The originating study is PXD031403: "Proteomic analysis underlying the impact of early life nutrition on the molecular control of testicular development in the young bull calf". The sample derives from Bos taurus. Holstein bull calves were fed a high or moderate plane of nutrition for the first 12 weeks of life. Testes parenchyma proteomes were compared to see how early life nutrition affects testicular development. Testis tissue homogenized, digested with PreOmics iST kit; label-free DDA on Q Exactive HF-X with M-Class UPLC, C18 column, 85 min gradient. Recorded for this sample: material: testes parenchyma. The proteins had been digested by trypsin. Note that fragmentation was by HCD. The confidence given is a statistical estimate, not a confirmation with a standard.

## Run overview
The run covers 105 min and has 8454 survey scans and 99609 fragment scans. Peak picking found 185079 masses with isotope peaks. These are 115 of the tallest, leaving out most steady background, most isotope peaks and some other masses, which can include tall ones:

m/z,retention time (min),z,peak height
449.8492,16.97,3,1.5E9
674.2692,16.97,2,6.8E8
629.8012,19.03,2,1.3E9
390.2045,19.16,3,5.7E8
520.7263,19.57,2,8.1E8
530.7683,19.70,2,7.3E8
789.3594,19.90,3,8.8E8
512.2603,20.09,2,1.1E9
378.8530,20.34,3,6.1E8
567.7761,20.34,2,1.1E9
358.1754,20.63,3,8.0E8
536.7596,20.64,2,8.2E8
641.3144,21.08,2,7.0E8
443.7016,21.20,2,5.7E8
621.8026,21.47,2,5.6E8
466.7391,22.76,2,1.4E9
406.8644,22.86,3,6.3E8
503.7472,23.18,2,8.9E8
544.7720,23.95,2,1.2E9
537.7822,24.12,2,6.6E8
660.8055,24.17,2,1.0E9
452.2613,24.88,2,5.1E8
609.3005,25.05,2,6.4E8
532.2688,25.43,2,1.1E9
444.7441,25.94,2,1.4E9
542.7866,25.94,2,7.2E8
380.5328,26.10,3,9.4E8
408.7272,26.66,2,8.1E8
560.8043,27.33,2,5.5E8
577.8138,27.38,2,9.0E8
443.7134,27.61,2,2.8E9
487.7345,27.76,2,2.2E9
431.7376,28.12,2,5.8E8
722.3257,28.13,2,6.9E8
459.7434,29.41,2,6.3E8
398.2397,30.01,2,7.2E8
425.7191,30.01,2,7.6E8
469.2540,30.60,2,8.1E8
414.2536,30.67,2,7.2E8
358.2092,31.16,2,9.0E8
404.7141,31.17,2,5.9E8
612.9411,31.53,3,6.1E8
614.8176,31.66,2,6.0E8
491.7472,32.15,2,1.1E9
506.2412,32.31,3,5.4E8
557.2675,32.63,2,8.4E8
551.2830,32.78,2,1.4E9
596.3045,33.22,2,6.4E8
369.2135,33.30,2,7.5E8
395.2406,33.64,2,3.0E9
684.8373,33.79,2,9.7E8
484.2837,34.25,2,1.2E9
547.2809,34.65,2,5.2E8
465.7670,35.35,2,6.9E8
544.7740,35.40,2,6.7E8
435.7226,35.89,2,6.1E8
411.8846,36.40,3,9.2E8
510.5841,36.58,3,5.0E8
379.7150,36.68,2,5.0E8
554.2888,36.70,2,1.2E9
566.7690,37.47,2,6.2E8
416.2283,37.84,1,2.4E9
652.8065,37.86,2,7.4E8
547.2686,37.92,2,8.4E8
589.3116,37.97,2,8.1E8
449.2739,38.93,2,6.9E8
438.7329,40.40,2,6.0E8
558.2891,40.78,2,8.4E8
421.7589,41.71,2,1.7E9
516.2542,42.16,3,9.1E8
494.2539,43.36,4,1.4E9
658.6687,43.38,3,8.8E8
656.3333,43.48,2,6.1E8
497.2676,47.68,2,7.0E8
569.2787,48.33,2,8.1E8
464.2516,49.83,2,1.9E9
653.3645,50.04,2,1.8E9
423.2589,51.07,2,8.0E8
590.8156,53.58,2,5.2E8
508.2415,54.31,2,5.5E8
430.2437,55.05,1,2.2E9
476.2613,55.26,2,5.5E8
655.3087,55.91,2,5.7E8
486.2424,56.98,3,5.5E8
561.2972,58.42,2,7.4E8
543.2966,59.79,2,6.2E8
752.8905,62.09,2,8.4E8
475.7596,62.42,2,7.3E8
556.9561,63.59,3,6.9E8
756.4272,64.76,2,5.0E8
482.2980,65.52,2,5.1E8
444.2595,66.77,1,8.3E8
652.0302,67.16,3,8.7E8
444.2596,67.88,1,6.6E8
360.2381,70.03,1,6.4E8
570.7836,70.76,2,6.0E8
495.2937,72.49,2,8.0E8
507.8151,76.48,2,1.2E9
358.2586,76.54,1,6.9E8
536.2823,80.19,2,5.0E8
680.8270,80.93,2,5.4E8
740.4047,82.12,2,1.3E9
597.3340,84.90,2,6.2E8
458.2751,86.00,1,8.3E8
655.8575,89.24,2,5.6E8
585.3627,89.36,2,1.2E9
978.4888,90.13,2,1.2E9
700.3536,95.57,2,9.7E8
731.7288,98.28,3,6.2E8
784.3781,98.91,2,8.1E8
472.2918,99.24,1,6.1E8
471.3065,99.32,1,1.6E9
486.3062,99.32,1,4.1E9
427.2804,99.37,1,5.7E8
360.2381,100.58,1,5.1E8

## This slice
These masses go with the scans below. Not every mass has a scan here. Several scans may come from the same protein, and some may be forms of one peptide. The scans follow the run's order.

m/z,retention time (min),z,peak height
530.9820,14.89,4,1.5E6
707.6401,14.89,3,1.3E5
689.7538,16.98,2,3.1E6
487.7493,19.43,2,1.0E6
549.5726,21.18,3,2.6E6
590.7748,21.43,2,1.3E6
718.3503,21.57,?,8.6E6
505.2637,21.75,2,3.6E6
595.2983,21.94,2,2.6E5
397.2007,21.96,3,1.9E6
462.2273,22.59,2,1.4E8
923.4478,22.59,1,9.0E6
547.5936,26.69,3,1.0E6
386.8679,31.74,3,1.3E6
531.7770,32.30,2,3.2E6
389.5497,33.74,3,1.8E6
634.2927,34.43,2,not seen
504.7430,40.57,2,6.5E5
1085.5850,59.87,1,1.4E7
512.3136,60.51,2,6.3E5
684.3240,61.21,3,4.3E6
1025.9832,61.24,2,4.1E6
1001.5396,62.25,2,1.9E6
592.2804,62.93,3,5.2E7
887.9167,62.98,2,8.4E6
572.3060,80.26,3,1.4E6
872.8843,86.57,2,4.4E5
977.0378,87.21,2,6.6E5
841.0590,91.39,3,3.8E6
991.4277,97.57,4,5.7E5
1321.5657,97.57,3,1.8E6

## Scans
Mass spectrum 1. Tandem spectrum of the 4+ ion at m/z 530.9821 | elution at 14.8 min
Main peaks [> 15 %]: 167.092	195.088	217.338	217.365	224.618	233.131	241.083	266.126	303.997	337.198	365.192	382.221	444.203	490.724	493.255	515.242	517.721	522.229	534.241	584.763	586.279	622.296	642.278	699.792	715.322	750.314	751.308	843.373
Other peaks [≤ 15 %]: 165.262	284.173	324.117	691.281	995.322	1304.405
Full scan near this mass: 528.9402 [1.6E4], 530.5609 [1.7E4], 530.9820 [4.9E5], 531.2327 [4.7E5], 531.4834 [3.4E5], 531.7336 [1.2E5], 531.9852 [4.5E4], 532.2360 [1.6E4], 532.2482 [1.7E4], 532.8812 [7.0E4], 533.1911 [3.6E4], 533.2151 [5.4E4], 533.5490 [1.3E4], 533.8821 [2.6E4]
What it could be:
1) GHAVQETDDTSHQEAAC(+57.02)HK 99%
Source protein: Alpha-1-antiproteinase (SERPINA1, P34955)
Labelled peaks: 167.092: a2, 195.088: b2, 266.126: b3, 284.173: y2, 337.198: a4, 365.192: b4, 444.203: y3, 490.724: y8++, 493.255: b5, 515.242: y4, 534.241: y9++, 584.763: y10++, 586.279: y5, 622.296: b6, 642.278: y11++, 691.281: y12-NH3++, 699.792: y12++, 715.322: y6, 750.314: y13++, 843.373: y7

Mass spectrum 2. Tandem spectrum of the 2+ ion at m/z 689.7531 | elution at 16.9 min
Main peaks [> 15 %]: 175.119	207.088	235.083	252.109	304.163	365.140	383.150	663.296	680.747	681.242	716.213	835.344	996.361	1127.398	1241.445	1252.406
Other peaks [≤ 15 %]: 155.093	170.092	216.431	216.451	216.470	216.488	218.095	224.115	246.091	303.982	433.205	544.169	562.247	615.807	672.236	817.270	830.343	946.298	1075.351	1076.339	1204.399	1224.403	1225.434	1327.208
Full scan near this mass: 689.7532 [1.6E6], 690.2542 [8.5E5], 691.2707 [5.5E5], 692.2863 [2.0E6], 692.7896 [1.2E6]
What it could be: none found

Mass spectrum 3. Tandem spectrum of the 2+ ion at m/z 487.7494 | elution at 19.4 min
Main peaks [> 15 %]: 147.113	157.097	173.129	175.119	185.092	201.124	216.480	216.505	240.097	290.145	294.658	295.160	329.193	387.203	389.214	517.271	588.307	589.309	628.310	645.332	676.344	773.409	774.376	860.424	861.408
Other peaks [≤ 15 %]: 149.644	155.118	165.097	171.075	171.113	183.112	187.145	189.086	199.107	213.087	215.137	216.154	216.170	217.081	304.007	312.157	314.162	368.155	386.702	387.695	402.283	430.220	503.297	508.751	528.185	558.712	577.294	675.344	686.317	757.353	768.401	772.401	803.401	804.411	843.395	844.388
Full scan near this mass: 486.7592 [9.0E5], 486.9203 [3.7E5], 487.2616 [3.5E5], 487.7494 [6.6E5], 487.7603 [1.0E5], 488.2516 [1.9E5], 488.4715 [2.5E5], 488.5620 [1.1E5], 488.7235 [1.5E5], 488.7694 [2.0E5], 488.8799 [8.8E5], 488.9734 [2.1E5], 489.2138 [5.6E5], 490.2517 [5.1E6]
What it could be:
1) LSEQQVDR 99%
Source protein: Caspase recruitment domain-containing protein 19 (CARD19, Q58D91)
Labelled peaks: 173.129: a2, 175.119: y1, 183.112: b2-H2O, 189.086: internal SE-CO, 201.124: b2, 217.081: internal SE, 290.145: y2, 312.157: b3-H2O, 314.162: y5-H2O++, 387.695: y6++, 389.214: y3, 517.271: y4, 628.310: y5-NH3, 645.332: y5, 757.353: y6-NH3, 774.376: y6, 843.395: y7-H2O, 844.388: y7-NH3, 861.408: y7

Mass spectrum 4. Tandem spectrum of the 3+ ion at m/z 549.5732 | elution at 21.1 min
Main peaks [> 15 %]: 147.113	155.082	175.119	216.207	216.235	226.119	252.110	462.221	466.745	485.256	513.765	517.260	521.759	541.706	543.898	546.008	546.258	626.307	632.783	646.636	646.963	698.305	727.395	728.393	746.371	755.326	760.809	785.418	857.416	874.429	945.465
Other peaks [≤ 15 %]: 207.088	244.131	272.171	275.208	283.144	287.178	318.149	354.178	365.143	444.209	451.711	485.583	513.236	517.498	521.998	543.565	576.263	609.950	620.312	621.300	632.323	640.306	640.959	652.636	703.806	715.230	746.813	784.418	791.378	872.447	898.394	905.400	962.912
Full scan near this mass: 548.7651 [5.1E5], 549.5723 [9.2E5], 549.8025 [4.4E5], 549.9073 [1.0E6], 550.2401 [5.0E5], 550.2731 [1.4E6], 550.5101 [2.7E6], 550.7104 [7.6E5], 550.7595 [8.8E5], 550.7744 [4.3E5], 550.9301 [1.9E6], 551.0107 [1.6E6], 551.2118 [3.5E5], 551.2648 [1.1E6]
What it could be:
1) HNMC(+57.02)GDTEEERIR 99%
Source protein: Glutathione S-transferase (GSTM3, Q2KIV8)
Labelled peaks: 175.119: y1, 252.110: b2, 287.178: y4++, 365.143: b3-H2O, 466.745: y7++, 543.565: precursor-H2O+++, 543.898: precursor-NH3+++, 632.783: y10++, 698.305: y11++, 715.230: b6, 746.813: y12-NH3++, 755.326: y12++

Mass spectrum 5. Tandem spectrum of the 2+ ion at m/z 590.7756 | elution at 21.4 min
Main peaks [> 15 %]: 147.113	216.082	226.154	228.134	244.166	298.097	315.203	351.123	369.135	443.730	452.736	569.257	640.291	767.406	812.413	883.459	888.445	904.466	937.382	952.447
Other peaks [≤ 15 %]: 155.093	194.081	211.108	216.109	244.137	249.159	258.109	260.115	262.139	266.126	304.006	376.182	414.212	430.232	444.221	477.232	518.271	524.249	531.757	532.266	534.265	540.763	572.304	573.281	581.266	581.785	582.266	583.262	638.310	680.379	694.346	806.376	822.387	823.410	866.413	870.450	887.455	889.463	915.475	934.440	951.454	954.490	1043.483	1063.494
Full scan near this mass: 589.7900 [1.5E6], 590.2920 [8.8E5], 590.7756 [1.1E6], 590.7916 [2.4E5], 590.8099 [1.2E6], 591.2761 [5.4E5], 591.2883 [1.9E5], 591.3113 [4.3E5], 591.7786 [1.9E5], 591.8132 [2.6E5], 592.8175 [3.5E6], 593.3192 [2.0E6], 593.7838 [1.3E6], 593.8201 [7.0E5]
What it could be:
1) HC(+57.02)APGGLEDPK 99%
Source protein: UBA domain containing 1 (UBAC1, A0AAA9S2J4)
Labelled peaks: 147.113: y1, 226.154: y2-H2O, 228.134: internal GGL, 244.166: y2, 298.097: b2, 351.123: b3-H2O, 369.135: b3, 569.257: internal PGGLED, 582.266: precursor-NH3++, 812.413: y8, 883.459: y9, 937.382: b9, 1043.483: y10

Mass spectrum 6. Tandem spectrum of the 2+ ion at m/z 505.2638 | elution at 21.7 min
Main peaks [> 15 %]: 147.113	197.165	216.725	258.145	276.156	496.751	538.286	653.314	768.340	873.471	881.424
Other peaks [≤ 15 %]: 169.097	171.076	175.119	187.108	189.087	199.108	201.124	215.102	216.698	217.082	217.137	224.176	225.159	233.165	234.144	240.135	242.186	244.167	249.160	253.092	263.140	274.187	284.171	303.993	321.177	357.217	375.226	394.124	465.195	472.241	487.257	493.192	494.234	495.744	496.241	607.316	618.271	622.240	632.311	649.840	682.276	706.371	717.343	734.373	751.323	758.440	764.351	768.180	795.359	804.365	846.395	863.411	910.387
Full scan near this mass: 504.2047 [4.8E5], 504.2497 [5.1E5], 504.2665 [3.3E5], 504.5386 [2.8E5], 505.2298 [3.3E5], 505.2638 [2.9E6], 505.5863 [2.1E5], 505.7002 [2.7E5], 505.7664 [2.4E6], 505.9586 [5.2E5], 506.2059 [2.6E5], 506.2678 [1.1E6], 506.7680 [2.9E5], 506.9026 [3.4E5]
What it could be:
1) KIN(+0.98)DYVEK 99%
Source protein: Alpha-1-antiproteinase (SERPINA1, P34955)
Labelled peaks: 147.113: y1, 224.176: b2-H2O, 225.159: b2-NH3, 242.186: b2, 258.145: y2-H2O, 263.140: internal YV, 276.156: y2, 357.217: b3, 375.226: y3, 394.124: internal N(+0.98)DY, 472.241: b4, 493.192: internal N(+0.98)DYV, 496.751: precursor-NH3++, 538.286: y4, 618.271: b5-NH3, 653.314: y5, 706.371: a6, 717.343: b6-NH3, 734.373: b6, 751.323: y6-NH3, 768.340: y6, 846.395: b7-NH3, 863.411: b7, 881.424: y7

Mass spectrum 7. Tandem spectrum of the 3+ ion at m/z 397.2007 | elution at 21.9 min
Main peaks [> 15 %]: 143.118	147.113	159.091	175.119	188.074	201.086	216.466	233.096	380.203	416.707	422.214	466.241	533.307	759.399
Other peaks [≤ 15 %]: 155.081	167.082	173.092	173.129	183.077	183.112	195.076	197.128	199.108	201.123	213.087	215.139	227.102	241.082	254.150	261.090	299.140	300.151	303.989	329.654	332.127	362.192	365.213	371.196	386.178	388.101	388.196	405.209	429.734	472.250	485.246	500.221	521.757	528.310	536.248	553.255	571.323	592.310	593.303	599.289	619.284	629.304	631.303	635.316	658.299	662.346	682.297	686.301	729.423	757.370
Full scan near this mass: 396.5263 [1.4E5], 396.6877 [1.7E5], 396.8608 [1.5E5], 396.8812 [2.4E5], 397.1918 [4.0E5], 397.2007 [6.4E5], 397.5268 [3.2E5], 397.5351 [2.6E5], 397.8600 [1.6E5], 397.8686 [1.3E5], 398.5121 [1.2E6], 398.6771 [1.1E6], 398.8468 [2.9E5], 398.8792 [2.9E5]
What it could be:
1) MEAVPETERK 99%
Source protein: (E3-independent) E2 ubiquitin-conjugating enzyme (UBE2O, F1N3I3)
Labelled peaks: 147.113: y1, 233.096: a2, 261.090: b2, 332.127: b3, 371.196: y6-H2O++, 380.203: y6++, 429.734: y7++, 533.307: y4, 662.346: y5, 759.399: y6

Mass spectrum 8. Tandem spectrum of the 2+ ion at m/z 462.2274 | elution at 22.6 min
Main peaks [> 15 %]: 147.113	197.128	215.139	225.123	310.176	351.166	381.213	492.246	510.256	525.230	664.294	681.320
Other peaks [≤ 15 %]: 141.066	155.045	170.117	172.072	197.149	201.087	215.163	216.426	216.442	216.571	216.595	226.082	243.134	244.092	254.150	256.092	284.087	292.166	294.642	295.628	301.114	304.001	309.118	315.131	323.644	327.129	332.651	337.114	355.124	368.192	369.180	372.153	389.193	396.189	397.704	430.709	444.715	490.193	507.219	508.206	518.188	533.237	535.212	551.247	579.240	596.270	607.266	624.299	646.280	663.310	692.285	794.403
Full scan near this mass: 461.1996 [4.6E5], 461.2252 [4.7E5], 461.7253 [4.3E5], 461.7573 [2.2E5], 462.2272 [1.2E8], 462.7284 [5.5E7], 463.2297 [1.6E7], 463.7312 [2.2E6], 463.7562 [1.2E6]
What it could be:
1) ELGNEAYK 99%
Source protein: Stress-induced-phosphoprotein 1 (STIP1, Q3ZBZ8)
Labelled peaks: 147.113: y1, 172.072: internal GN, 201.087: internal EA, 215.139: a2, 225.123: b2-H2O, 226.082: internal NE-H2O, 243.134: b2, 244.092: internal NE, 292.166: y2-H2O, 301.114: internal GNE, 310.176: y2, 315.131: internal NEA, 332.651: y6-NH3++, 372.153: internal GNEA, 381.213: y3, 389.193: y7-NH3++, 396.189: b4-H2O, 397.704: y7++, 492.246: y4-H2O, 510.256: y4, 525.230: b5-H2O, 596.270: b6-H2O, 607.266: y5-NH3, 624.299: y5, 663.310: y6-H2O, 664.294: y6-NH3, 681.320: y6, 794.403: y7

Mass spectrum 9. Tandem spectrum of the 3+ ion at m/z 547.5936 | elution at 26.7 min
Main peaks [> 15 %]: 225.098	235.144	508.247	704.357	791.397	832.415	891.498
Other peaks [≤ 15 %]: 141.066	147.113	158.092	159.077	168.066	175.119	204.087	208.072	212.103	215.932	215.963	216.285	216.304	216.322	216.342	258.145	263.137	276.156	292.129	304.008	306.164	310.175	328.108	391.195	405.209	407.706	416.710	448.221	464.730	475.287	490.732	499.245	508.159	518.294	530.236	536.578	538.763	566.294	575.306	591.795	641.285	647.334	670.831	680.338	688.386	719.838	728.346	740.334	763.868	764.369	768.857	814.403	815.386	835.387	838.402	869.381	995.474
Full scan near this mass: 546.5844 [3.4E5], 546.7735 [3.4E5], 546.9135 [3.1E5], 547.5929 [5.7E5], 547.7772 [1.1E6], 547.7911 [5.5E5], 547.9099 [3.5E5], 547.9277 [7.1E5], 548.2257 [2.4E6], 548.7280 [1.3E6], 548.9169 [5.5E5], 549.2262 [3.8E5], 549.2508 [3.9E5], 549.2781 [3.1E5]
What it could be:
1) NADGTIRYDSTHYK 90%
Source protein: Aldo-keto reductase family 1 member A1 (AKR1A1, Q3ZCJ2)
Labelled peaks: 147.113: y1, 158.092: a2, 310.175: y2, 591.795: y9++, 670.831: y11++, 719.838: y12-NH3++, 728.346: y12++, 763.868: y13++, 764.369: y13++ isotope
Probable second peptide in the scan: VYQGEITER, charge 2, m/z 547.78; its peaks: 175.119: y1, 263.137: b2, 391.195: b3, 405.209: y3, 448.221: b4, 518.294: y4, 647.334: y5, 704.357: y6, 791.397: b7, 832.415: y7, 995.474: y8

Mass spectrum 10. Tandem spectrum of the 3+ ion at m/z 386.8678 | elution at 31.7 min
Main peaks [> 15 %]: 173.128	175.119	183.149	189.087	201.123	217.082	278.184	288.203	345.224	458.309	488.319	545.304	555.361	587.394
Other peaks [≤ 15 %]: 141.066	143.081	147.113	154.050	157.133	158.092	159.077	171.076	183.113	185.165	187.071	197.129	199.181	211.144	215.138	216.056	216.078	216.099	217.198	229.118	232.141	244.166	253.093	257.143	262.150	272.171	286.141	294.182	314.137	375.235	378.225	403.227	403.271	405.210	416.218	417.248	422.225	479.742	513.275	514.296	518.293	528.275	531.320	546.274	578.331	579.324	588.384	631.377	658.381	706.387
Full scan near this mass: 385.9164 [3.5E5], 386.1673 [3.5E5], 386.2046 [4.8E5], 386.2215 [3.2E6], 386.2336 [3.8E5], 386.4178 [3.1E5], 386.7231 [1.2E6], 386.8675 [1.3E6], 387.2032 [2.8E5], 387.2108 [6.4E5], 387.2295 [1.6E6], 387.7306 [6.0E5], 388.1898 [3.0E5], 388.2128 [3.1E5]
What it could be:
1) SLDHQGINFK 60%
2) SLDHQAVNFK 10%
Labelled peaks (best match): 147.113: y1, 173.128: a2, 183.113: b2-H2O, 201.123: b2, 294.182: y2, 422.225: y7++, 479.742: y8++, 578.331: y5, 706.387: y6

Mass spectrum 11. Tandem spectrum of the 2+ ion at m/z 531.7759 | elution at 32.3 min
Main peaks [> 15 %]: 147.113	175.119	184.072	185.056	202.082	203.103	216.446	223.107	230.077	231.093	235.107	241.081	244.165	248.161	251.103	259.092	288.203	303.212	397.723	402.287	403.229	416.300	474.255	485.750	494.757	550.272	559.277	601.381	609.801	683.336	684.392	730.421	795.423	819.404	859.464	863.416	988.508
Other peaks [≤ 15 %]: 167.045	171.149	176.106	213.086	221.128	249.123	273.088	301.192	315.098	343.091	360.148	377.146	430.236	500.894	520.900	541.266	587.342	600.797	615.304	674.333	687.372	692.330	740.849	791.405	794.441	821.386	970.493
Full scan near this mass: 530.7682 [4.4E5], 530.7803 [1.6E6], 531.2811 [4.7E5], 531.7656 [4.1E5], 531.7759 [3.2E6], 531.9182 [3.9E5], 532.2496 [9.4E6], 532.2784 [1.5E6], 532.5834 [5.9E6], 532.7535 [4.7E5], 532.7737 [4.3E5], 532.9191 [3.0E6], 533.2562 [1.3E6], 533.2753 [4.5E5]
What it could be:
1) SYQPLPETK 99%
Source protein: Receptor expression-enhancing protein (REEP3, A6QQT6)
Labelled peaks: 147.113: y1, 223.107: a2, 248.161: y2, 251.103: b2, 397.723: y7-H2O++, 474.255: y4, 587.342: y5, 684.392: y6, 794.441: y7-H2O, 795.423: y7-NH3

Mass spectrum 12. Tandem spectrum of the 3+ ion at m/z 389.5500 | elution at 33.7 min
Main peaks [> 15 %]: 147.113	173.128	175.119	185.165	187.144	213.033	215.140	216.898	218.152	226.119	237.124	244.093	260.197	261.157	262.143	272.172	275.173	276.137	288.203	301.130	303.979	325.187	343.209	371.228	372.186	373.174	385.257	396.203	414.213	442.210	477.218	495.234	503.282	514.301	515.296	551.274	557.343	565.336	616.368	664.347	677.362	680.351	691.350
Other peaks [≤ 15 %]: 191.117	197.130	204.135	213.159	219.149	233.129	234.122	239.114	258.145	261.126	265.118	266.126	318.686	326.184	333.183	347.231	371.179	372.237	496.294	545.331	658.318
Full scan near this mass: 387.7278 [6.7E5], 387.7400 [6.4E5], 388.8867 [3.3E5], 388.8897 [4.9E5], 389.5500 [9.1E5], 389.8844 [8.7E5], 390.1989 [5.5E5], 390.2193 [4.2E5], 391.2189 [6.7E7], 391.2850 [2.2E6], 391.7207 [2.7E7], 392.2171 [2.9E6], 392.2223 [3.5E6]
What it could be:
1) HYLHIIENK 99%
Source protein: Phenylalanine--tRNA ligase beta subunit (FARSB, A0AAA9SPL5)
Labelled peaks: 147.113: y1, 261.157: y2, 276.137: b4++, 301.130: b2, 372.186: y3-H2O, 373.174: y3-NH3, 396.203: b3-H2O, 414.213: b3, 503.282: y4, 515.296: y8++, 551.274: b4, 616.368: y5, 664.347: b5

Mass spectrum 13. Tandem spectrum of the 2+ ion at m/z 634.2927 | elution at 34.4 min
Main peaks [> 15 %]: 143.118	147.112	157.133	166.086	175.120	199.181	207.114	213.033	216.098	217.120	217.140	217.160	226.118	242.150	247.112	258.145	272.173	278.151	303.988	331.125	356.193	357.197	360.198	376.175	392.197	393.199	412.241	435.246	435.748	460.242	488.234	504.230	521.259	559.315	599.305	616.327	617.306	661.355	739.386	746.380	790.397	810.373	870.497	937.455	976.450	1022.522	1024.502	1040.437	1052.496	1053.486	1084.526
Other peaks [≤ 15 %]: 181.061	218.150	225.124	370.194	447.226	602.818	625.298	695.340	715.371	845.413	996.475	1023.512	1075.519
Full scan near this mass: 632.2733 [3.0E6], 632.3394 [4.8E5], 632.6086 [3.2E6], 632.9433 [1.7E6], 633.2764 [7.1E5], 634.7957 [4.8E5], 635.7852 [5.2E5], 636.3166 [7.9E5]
What it could be:
1) SQDFETINDAK 90%
Source protein: Multidrug resistance-associated protein 1 (ABCC3, F1N3Y6)
Labelled peaks: 147.112: y1, 216.098: b2, 218.150: y2, 331.125: b3, 447.226: y4, 625.298: precursor-H2O++, 661.355: y6, 790.397: y7, 937.455: y8, 1052.496: y9

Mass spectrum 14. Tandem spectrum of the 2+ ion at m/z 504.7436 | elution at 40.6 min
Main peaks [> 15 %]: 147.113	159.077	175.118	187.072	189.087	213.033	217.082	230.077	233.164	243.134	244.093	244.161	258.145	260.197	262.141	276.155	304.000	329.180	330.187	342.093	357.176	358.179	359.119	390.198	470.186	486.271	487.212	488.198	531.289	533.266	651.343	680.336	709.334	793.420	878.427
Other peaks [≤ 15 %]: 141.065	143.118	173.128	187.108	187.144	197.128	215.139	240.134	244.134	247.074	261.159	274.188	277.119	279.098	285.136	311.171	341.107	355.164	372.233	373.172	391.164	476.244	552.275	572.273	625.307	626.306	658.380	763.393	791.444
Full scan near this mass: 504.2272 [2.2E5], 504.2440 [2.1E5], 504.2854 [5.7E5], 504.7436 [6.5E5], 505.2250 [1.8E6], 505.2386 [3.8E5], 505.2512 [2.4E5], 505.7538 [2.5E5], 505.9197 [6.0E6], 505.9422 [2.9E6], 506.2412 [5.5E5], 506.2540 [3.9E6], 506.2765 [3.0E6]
What it could be:
1) DAIHFYN(+0.98)K 55%
Source protein: Stress-induced-phosphoprotein 1 (STIP1, Q3ZBZ8), if the peptide is right
Labelled peaks: 147.113: y1, 159.077: a2, 187.072: b2, 262.141: y2, 355.164: y5++, 572.273: y4, 709.334: y5

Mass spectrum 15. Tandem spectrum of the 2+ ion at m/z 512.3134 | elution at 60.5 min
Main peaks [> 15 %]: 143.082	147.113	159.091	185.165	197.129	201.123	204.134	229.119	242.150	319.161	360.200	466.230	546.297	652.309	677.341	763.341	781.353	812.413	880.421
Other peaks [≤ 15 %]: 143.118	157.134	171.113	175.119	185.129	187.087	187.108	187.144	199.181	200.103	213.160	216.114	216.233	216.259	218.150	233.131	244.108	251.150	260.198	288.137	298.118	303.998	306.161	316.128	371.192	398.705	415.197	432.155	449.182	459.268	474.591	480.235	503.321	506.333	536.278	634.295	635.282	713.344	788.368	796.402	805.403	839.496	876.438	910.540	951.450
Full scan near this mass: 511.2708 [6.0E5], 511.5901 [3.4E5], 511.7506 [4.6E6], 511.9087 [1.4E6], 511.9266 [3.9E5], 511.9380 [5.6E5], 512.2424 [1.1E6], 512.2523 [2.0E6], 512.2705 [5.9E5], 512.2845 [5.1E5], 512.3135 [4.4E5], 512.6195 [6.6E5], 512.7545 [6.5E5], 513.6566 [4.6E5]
What it could be:
1) LAELSLHLK 65%
Source protein: Calcium-binding and coiled-coil domain-containing protein 1 (CALCOCO1, Q2KJ21), if the peptide is right
Labelled peaks: 147.113: y1, 157.134: a2, 185.129: b2, 260.198: y2, 839.496: y7, 910.540: y8

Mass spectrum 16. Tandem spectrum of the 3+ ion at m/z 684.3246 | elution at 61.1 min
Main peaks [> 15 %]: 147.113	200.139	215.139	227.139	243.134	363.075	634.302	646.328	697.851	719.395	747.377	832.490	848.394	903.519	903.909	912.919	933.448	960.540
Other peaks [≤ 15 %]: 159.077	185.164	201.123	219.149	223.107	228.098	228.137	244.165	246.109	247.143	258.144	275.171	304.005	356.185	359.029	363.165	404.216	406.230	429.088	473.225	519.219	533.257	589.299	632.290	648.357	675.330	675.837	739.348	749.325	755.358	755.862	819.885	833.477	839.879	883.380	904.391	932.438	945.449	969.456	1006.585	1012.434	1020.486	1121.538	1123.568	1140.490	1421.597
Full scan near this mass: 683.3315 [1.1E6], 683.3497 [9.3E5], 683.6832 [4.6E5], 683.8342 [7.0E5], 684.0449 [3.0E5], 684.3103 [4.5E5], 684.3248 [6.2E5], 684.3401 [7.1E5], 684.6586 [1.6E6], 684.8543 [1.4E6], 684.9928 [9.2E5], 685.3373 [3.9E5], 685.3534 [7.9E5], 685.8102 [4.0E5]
What it could be:
1) (+42.01)-ALEGEDVRDYNLTEEQK 99%
Source protein: Protein archease (ZBTB8OS, Q2YDE7)
Labelled peaks: 147.113: y1, 215.139: internal LT, 227.139: b2, 243.134: internal LE, 258.144: y2-NH3, 275.171: y2, 356.185: b3, 404.216: y3, 473.225: internal LTEE, 533.257: y4, 634.302: y5, 697.851: y11++, 747.377: y6, 755.358: y12++, 755.862: y12++ isotope, 819.885: y13++, 839.879: y14-NH3++, 848.394: y14++, 903.909: y15-H2O++, 904.391: y15-NH3++, 912.919: y15++, 969.456: y16++
Probable second peptide in the scan: TGSYGALAEITASK, charge 2, m/z 684.85; its peaks: 159.077: b2, 246.109: b3, 406.230: y4, 648.357: y6, 719.395: y7, 903.519: y9, 960.540: y10

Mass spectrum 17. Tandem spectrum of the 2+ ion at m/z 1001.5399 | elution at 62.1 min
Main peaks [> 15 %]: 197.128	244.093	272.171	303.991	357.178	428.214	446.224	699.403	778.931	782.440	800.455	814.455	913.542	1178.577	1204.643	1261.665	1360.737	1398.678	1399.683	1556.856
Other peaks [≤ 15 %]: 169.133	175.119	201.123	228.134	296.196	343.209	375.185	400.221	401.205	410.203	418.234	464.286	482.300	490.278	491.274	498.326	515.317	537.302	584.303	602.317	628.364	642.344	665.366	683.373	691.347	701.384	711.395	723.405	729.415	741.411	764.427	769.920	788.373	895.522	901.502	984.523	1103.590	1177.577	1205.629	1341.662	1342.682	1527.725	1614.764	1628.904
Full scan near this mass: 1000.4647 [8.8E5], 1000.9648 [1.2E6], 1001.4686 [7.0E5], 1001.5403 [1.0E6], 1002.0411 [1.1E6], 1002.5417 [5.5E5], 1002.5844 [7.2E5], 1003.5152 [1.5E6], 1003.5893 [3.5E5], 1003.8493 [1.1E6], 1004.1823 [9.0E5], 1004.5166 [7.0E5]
What it could be:
1) SSSLAPVVGTTTTTPSPSAIK 99%
Source protein: Papillary renal cell carcinoma (Translocation-associated) (PRCC, Q1RML0)
Labelled peaks: 169.133: internal PV-CO, 197.128: internal PV, 201.123: internal SL, 244.093: b3-H2O, 296.196: internal PVV, 357.178: b4-H2O, 375.185: b4, 401.205: internal TTTP, 428.214: b5-H2O, 446.224: b5, 515.317: y5, 642.344: b7, 699.403: y7, 723.405: b8-H2O, 741.411: b8, 769.920: y16-H2O++, 778.931: y16++, 782.440: y8-H2O, 800.455: y8, 814.455: y17++, 901.502: y9, 984.523: y10-H2O, 1103.590: y11, 1204.643: y12, 1261.665: y13, 1360.737: y14, 1556.856: y16

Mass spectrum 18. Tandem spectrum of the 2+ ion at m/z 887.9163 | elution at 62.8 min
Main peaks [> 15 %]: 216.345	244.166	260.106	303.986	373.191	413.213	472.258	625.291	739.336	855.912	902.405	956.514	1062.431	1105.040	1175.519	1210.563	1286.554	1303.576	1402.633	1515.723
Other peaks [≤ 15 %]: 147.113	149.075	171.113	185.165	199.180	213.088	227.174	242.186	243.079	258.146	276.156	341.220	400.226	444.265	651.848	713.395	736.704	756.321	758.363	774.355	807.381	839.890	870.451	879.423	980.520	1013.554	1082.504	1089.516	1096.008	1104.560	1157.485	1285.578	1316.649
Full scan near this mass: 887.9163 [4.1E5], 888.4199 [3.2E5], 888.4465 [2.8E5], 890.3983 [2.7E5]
What it could be:
1) MQLVQLC(+57.02)YNPDHEK 99%
Source protein: Glutathione S-transferase (GSTM3, Q2KIV8)
Labelled peaks: 147.113: y1, 213.088: internal PD, 243.079: b2-NH3, 258.146: y2-H2O, 260.106: b2, 276.156: y2, 341.220: internal QLV, 373.191: b3, 413.213: y3, 444.265: a4, 472.258: b4, 625.291: y5, 713.395: b6, 739.336: y6, 758.363: y12++, 902.405: y7, 1062.431: y8, 1157.485: y9-H2O, 1175.519: y9, 1285.578: y10-H2O, 1286.554: y10-NH3, 1303.576: y10, 1402.633: y11, 1515.723: y12

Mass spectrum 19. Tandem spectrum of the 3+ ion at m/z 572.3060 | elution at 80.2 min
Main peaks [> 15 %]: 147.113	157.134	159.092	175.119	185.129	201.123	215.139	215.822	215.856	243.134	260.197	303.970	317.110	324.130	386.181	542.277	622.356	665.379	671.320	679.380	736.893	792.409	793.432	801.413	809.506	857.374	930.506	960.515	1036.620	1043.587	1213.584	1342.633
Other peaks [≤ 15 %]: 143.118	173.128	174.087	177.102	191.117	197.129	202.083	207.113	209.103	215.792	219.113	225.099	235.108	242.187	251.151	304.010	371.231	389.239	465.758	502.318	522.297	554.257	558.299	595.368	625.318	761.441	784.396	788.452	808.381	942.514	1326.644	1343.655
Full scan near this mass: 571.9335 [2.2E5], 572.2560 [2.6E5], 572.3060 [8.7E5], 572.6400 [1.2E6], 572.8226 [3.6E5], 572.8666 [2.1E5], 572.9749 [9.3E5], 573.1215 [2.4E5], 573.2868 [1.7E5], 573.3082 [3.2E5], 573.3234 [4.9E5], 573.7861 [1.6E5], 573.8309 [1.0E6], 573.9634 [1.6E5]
What it could be:
1) IEDNSLLHQYLEIK 99%
Source protein: Glomulin, FKBP associated protein (GLMN, E1BA27)
Labelled peaks: 147.113: y1, 173.128: internal SL-CO, 174.087: internal NS-CO, 201.123: internal SL, 202.083: internal NS, 215.139: a2, 242.187: y2-H2O, 243.134: b2, 251.151: internal LH, 260.197: y2, 317.110: internal DNS, 371.231: y3-H2O, 389.239: y3, 465.758: y7++, 502.318: y4, 522.297: y8++, 622.356: y10++, 665.379: y5, 679.380: y11++, 736.893: y12++, 792.409: y13-H2O++, 793.432: y6, 801.413: y13++, 930.506: y7, 1043.587: y8, 1213.584: b10

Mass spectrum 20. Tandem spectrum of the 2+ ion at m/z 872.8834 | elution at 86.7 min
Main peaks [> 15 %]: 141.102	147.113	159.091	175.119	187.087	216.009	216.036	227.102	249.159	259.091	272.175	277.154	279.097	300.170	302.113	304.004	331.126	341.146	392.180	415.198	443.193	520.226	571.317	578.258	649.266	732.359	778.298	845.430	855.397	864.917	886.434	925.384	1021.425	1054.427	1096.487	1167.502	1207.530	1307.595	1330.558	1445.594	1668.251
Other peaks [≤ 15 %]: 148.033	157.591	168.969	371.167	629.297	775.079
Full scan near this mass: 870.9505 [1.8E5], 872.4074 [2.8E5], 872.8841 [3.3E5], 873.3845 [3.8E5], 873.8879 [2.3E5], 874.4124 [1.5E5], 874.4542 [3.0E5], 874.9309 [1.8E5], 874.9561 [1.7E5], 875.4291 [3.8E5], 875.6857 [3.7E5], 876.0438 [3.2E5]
What it could be:
1) IWDYLEFEEEEDK 99%
Source protein: Glomulin, FKBP associated protein (GLMN, E1BA27)
Labelled peaks: 147.113: y1, 159.091: imm(W), 249.159: internal YL-CO, 259.091: internal EE, 272.175: a2, 277.154: internal YL, 279.097: internal DY, 300.170: b2, 302.113: internal WD, 392.180: internal DYL, 415.198: b3, 520.226: y4, 578.258: b4, 649.266: y5, 778.298: y6, 925.384: y7, 1054.427: y8, 1096.487: b8, 1167.502: y9, 1207.530: b9-H2O, 1330.558: y10, 1445.594: y11

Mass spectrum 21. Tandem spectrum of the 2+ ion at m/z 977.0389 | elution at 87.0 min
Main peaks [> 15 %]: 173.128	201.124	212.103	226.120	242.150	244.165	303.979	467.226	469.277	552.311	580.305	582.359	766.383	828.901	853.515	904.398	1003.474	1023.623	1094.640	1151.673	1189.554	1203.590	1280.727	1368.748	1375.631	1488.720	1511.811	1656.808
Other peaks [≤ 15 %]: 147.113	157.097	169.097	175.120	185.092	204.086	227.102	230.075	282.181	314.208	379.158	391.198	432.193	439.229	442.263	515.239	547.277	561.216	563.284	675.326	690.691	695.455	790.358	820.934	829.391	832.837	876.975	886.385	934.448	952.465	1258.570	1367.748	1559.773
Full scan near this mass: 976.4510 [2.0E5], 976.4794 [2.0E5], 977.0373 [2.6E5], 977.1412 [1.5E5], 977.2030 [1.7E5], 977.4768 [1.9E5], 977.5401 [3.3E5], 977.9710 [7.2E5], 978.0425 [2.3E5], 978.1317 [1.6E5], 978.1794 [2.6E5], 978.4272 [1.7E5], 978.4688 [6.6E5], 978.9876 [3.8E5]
What it could be:
1) TVLQGSSEGAGLSALLPQPK 99%
Source protein: Papillary renal cell carcinoma (Translocation-associated) (PRCC, Q1RML0)
Labelled peaks: 147.113: y1, 173.128: a2, 201.124: b2, 242.150: internal AGL, 244.165: y2, 314.208: b3, 442.263: b4, 469.277: y4, 582.359: y5, 695.455: y6, 853.515: y8, 876.975: y18++, 1023.623: y10, 1094.640: y11, 1151.673: y12, 1280.727: y13, 1367.748: y14, 1368.748: y14 isotope, 1511.811: y16
Probable second peptide in the scan: SPNPALWWVNDQGDEVK, charge 2, m/z 977.97; its peaks: 185.092: b2, 467.226: b5, 580.305: b6, 766.383: b7, 790.358: y7, 904.398: y8, 952.465: b8, 1003.474: y9, 1189.554: y10, 1375.631: y11, 1488.720: y12, 1656.808: y14

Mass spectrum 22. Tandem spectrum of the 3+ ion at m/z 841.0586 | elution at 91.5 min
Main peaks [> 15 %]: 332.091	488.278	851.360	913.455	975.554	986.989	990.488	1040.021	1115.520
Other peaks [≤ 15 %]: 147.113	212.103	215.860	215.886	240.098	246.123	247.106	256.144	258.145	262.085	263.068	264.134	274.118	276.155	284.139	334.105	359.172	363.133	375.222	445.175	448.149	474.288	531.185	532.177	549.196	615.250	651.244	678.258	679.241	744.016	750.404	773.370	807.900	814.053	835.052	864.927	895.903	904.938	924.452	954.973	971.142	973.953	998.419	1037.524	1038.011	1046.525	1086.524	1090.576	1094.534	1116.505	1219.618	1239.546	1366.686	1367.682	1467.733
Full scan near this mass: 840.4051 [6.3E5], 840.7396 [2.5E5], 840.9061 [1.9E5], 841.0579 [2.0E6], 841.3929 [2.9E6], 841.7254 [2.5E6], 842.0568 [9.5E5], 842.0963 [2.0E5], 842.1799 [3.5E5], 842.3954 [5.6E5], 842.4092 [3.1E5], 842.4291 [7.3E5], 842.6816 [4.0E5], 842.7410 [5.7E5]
What it could be:
1) ADM(+15.99)NTFPNFTFEDPKFEVVEK 99%
Source protein: ATP synthase peripheral stalk subunit F6, mitochondrial (ATP5PF, P02721)
Labelled peaks: 147.113: y1, 212.103: internal PN, 258.145: y2-H2O, 262.085: internal M(+15.99)N, 263.068: internal DM(+15.99), 276.155: y2, 334.105: b3, 359.172: internal FPN, 363.133: internal M(+15.99)NT, 375.222: y3, 448.149: b4, 474.288: y4, 488.278: y8++, 531.185: b5-H2O, 532.177: b5-NH3, 549.196: b5, 678.258: b6-H2O, 679.241: b6-NH3, 750.404: y6, 807.900: y13++, 835.052: precursor-H2O+++, 864.927: y14++, 904.938: y15-NH3++, 913.455: y15++, 975.554: y8, 986.989: y16++, 1037.524: y17++, 1090.576: y9, 1094.534: y18++, 1219.618: y10, 1366.686: y11, 1367.682: y11 isotope, 1467.733: y12

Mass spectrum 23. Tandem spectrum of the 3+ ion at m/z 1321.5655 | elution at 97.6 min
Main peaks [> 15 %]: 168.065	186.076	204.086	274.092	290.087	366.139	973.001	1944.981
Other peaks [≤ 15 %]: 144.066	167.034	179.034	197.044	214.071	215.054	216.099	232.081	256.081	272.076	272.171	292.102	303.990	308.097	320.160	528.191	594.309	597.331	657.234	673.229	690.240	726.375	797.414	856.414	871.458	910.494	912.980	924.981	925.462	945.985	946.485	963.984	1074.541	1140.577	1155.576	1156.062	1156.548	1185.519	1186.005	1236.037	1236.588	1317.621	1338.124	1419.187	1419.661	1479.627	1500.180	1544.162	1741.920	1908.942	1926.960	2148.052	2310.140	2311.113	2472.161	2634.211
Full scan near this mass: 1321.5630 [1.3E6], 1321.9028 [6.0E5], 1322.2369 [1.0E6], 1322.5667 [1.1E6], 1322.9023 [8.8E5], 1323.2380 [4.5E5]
What it could be:
1) GLGFN(+2220.77)LTELAEAEIHK 90%
Source protein: Alpha-1-antiproteinase (SERPINA1, P34955)
Labelled peaks: 144.066: oxonium HexNAc fragment, 168.065: oxonium HexNAc-2H2O, 186.076: oxonium HexNAc-H2O, 204.086: oxonium HexNAc, 274.092: oxonium NeuAc-H2O, 290.087: oxonium NeuGc-H2O, 292.102: oxonium NeuAc, 308.097: oxonium NeuGc, 366.139: oxonium HexHexNAc, 528.191: oxonium Hex2HexNAc, 597.331: y5, 657.234: oxonium HexHexNAcNeuAc, 726.375: y6, 797.414: y7, 871.458: Y0++, 910.494: y8, 973.001: Y1++, 1074.541: Y2++, 1140.577: y10, 1236.588: Y4++, 1317.621: Y5++, 1944.981: Y1, 2148.052: Y2, 2472.161: Y4, 2634.211: Y5

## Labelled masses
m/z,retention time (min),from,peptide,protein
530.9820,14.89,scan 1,GHAVQETDDTSHQEAAC(+57.02)HK,SERPINA1
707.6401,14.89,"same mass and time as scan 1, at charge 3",GHAVQETDDTSHQEAAC(+57.02)HK,SERPINA1
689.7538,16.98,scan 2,not assigned,-
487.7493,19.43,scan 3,LSEQQVDR,CARD19
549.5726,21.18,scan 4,HNMC(+57.02)GDTEEERIR,GSTM3
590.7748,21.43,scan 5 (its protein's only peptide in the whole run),HC(+57.02)APGGLEDPK,UBAC1 (rests on one peptide)
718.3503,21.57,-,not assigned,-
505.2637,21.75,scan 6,KIN(+0.98)DYVEK,SERPINA1
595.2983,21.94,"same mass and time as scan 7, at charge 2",MEAVPETERK,UBE2O
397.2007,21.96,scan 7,MEAVPETERK,UBE2O
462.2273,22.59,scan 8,ELGNEAYK,STIP1
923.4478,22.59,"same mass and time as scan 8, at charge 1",ELGNEAYK,STIP1
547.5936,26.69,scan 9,NADGTIRYDSTHYK,AKR1A1
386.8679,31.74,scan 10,SLDHQGINFK (uncertain),-
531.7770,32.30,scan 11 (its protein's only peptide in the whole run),SYQPLPETK,REEP3 (rests on one peptide)
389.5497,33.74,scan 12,HYLHIIENK,FARSB
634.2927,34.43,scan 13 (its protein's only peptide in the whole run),SQDFETINDAK,ABCC3 (rests on one peptide)
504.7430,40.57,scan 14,DAIHFYN(+0.98)K (uncertain),"STIP1, if the peptide is right"
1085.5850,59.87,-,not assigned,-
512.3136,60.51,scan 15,LAELSLHLK (uncertain),"CALCOCO1, if the peptide is right"
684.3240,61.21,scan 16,(+42.01)-ALEGEDVRDYNLTEEQK,ZBTB8OS
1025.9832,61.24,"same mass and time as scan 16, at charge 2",(+42.01)-ALEGEDVRDYNLTEEQK,ZBTB8OS
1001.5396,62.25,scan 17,SSSLAPVVGTTTTTPSPSAIK,PRCC
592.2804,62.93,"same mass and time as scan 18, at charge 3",MQLVQLC(+57.02)YNPDHEK,GSTM3
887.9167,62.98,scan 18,MQLVQLC(+57.02)YNPDHEK,GSTM3
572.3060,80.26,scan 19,IEDNSLLHQYLEIK,GLMN
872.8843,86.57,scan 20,IWDYLEFEEEEDK,GLMN
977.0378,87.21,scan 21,TVLQGSSEGAGLSALLPQPK,PRCC
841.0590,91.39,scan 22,ADM(+15.99)NTFPNFTFEDPKFEVVEK,ATP5PF
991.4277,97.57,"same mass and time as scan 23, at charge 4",GLGFN(+2220.77)LTELAEAEIHK,SERPINA1
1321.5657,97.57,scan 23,GLGFN(+2220.77)LTELAEAEIHK,SERPINA1

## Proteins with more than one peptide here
- Scans 1, 6 and 23: 3 peptides of Alpha-1-antiproteinase (SERPINA1, P34955). These scans cover residues 29-47, 101-116 and 178-185 of its 416 residues.
- Scans 4 and 18: 2 peptides of Glutathione S-transferase (GSTM3, Q2KIV8). These scans cover residues 88-100 and 113-126 of its 225 residues.
- Scans 17 and 21: 2 peptides of Papillary renal cell carcinoma (Translocation-associated) (PRCC, Q1RML0). These scans cover residues 170-189 and 227-247 of its 492 residues.
- Scans 19 and 20: 2 peptides of Glomulin, FKBP associated protein (GLMN, E1BA27). These scans cover residues 269-281 and 347-360 of its 592 residues.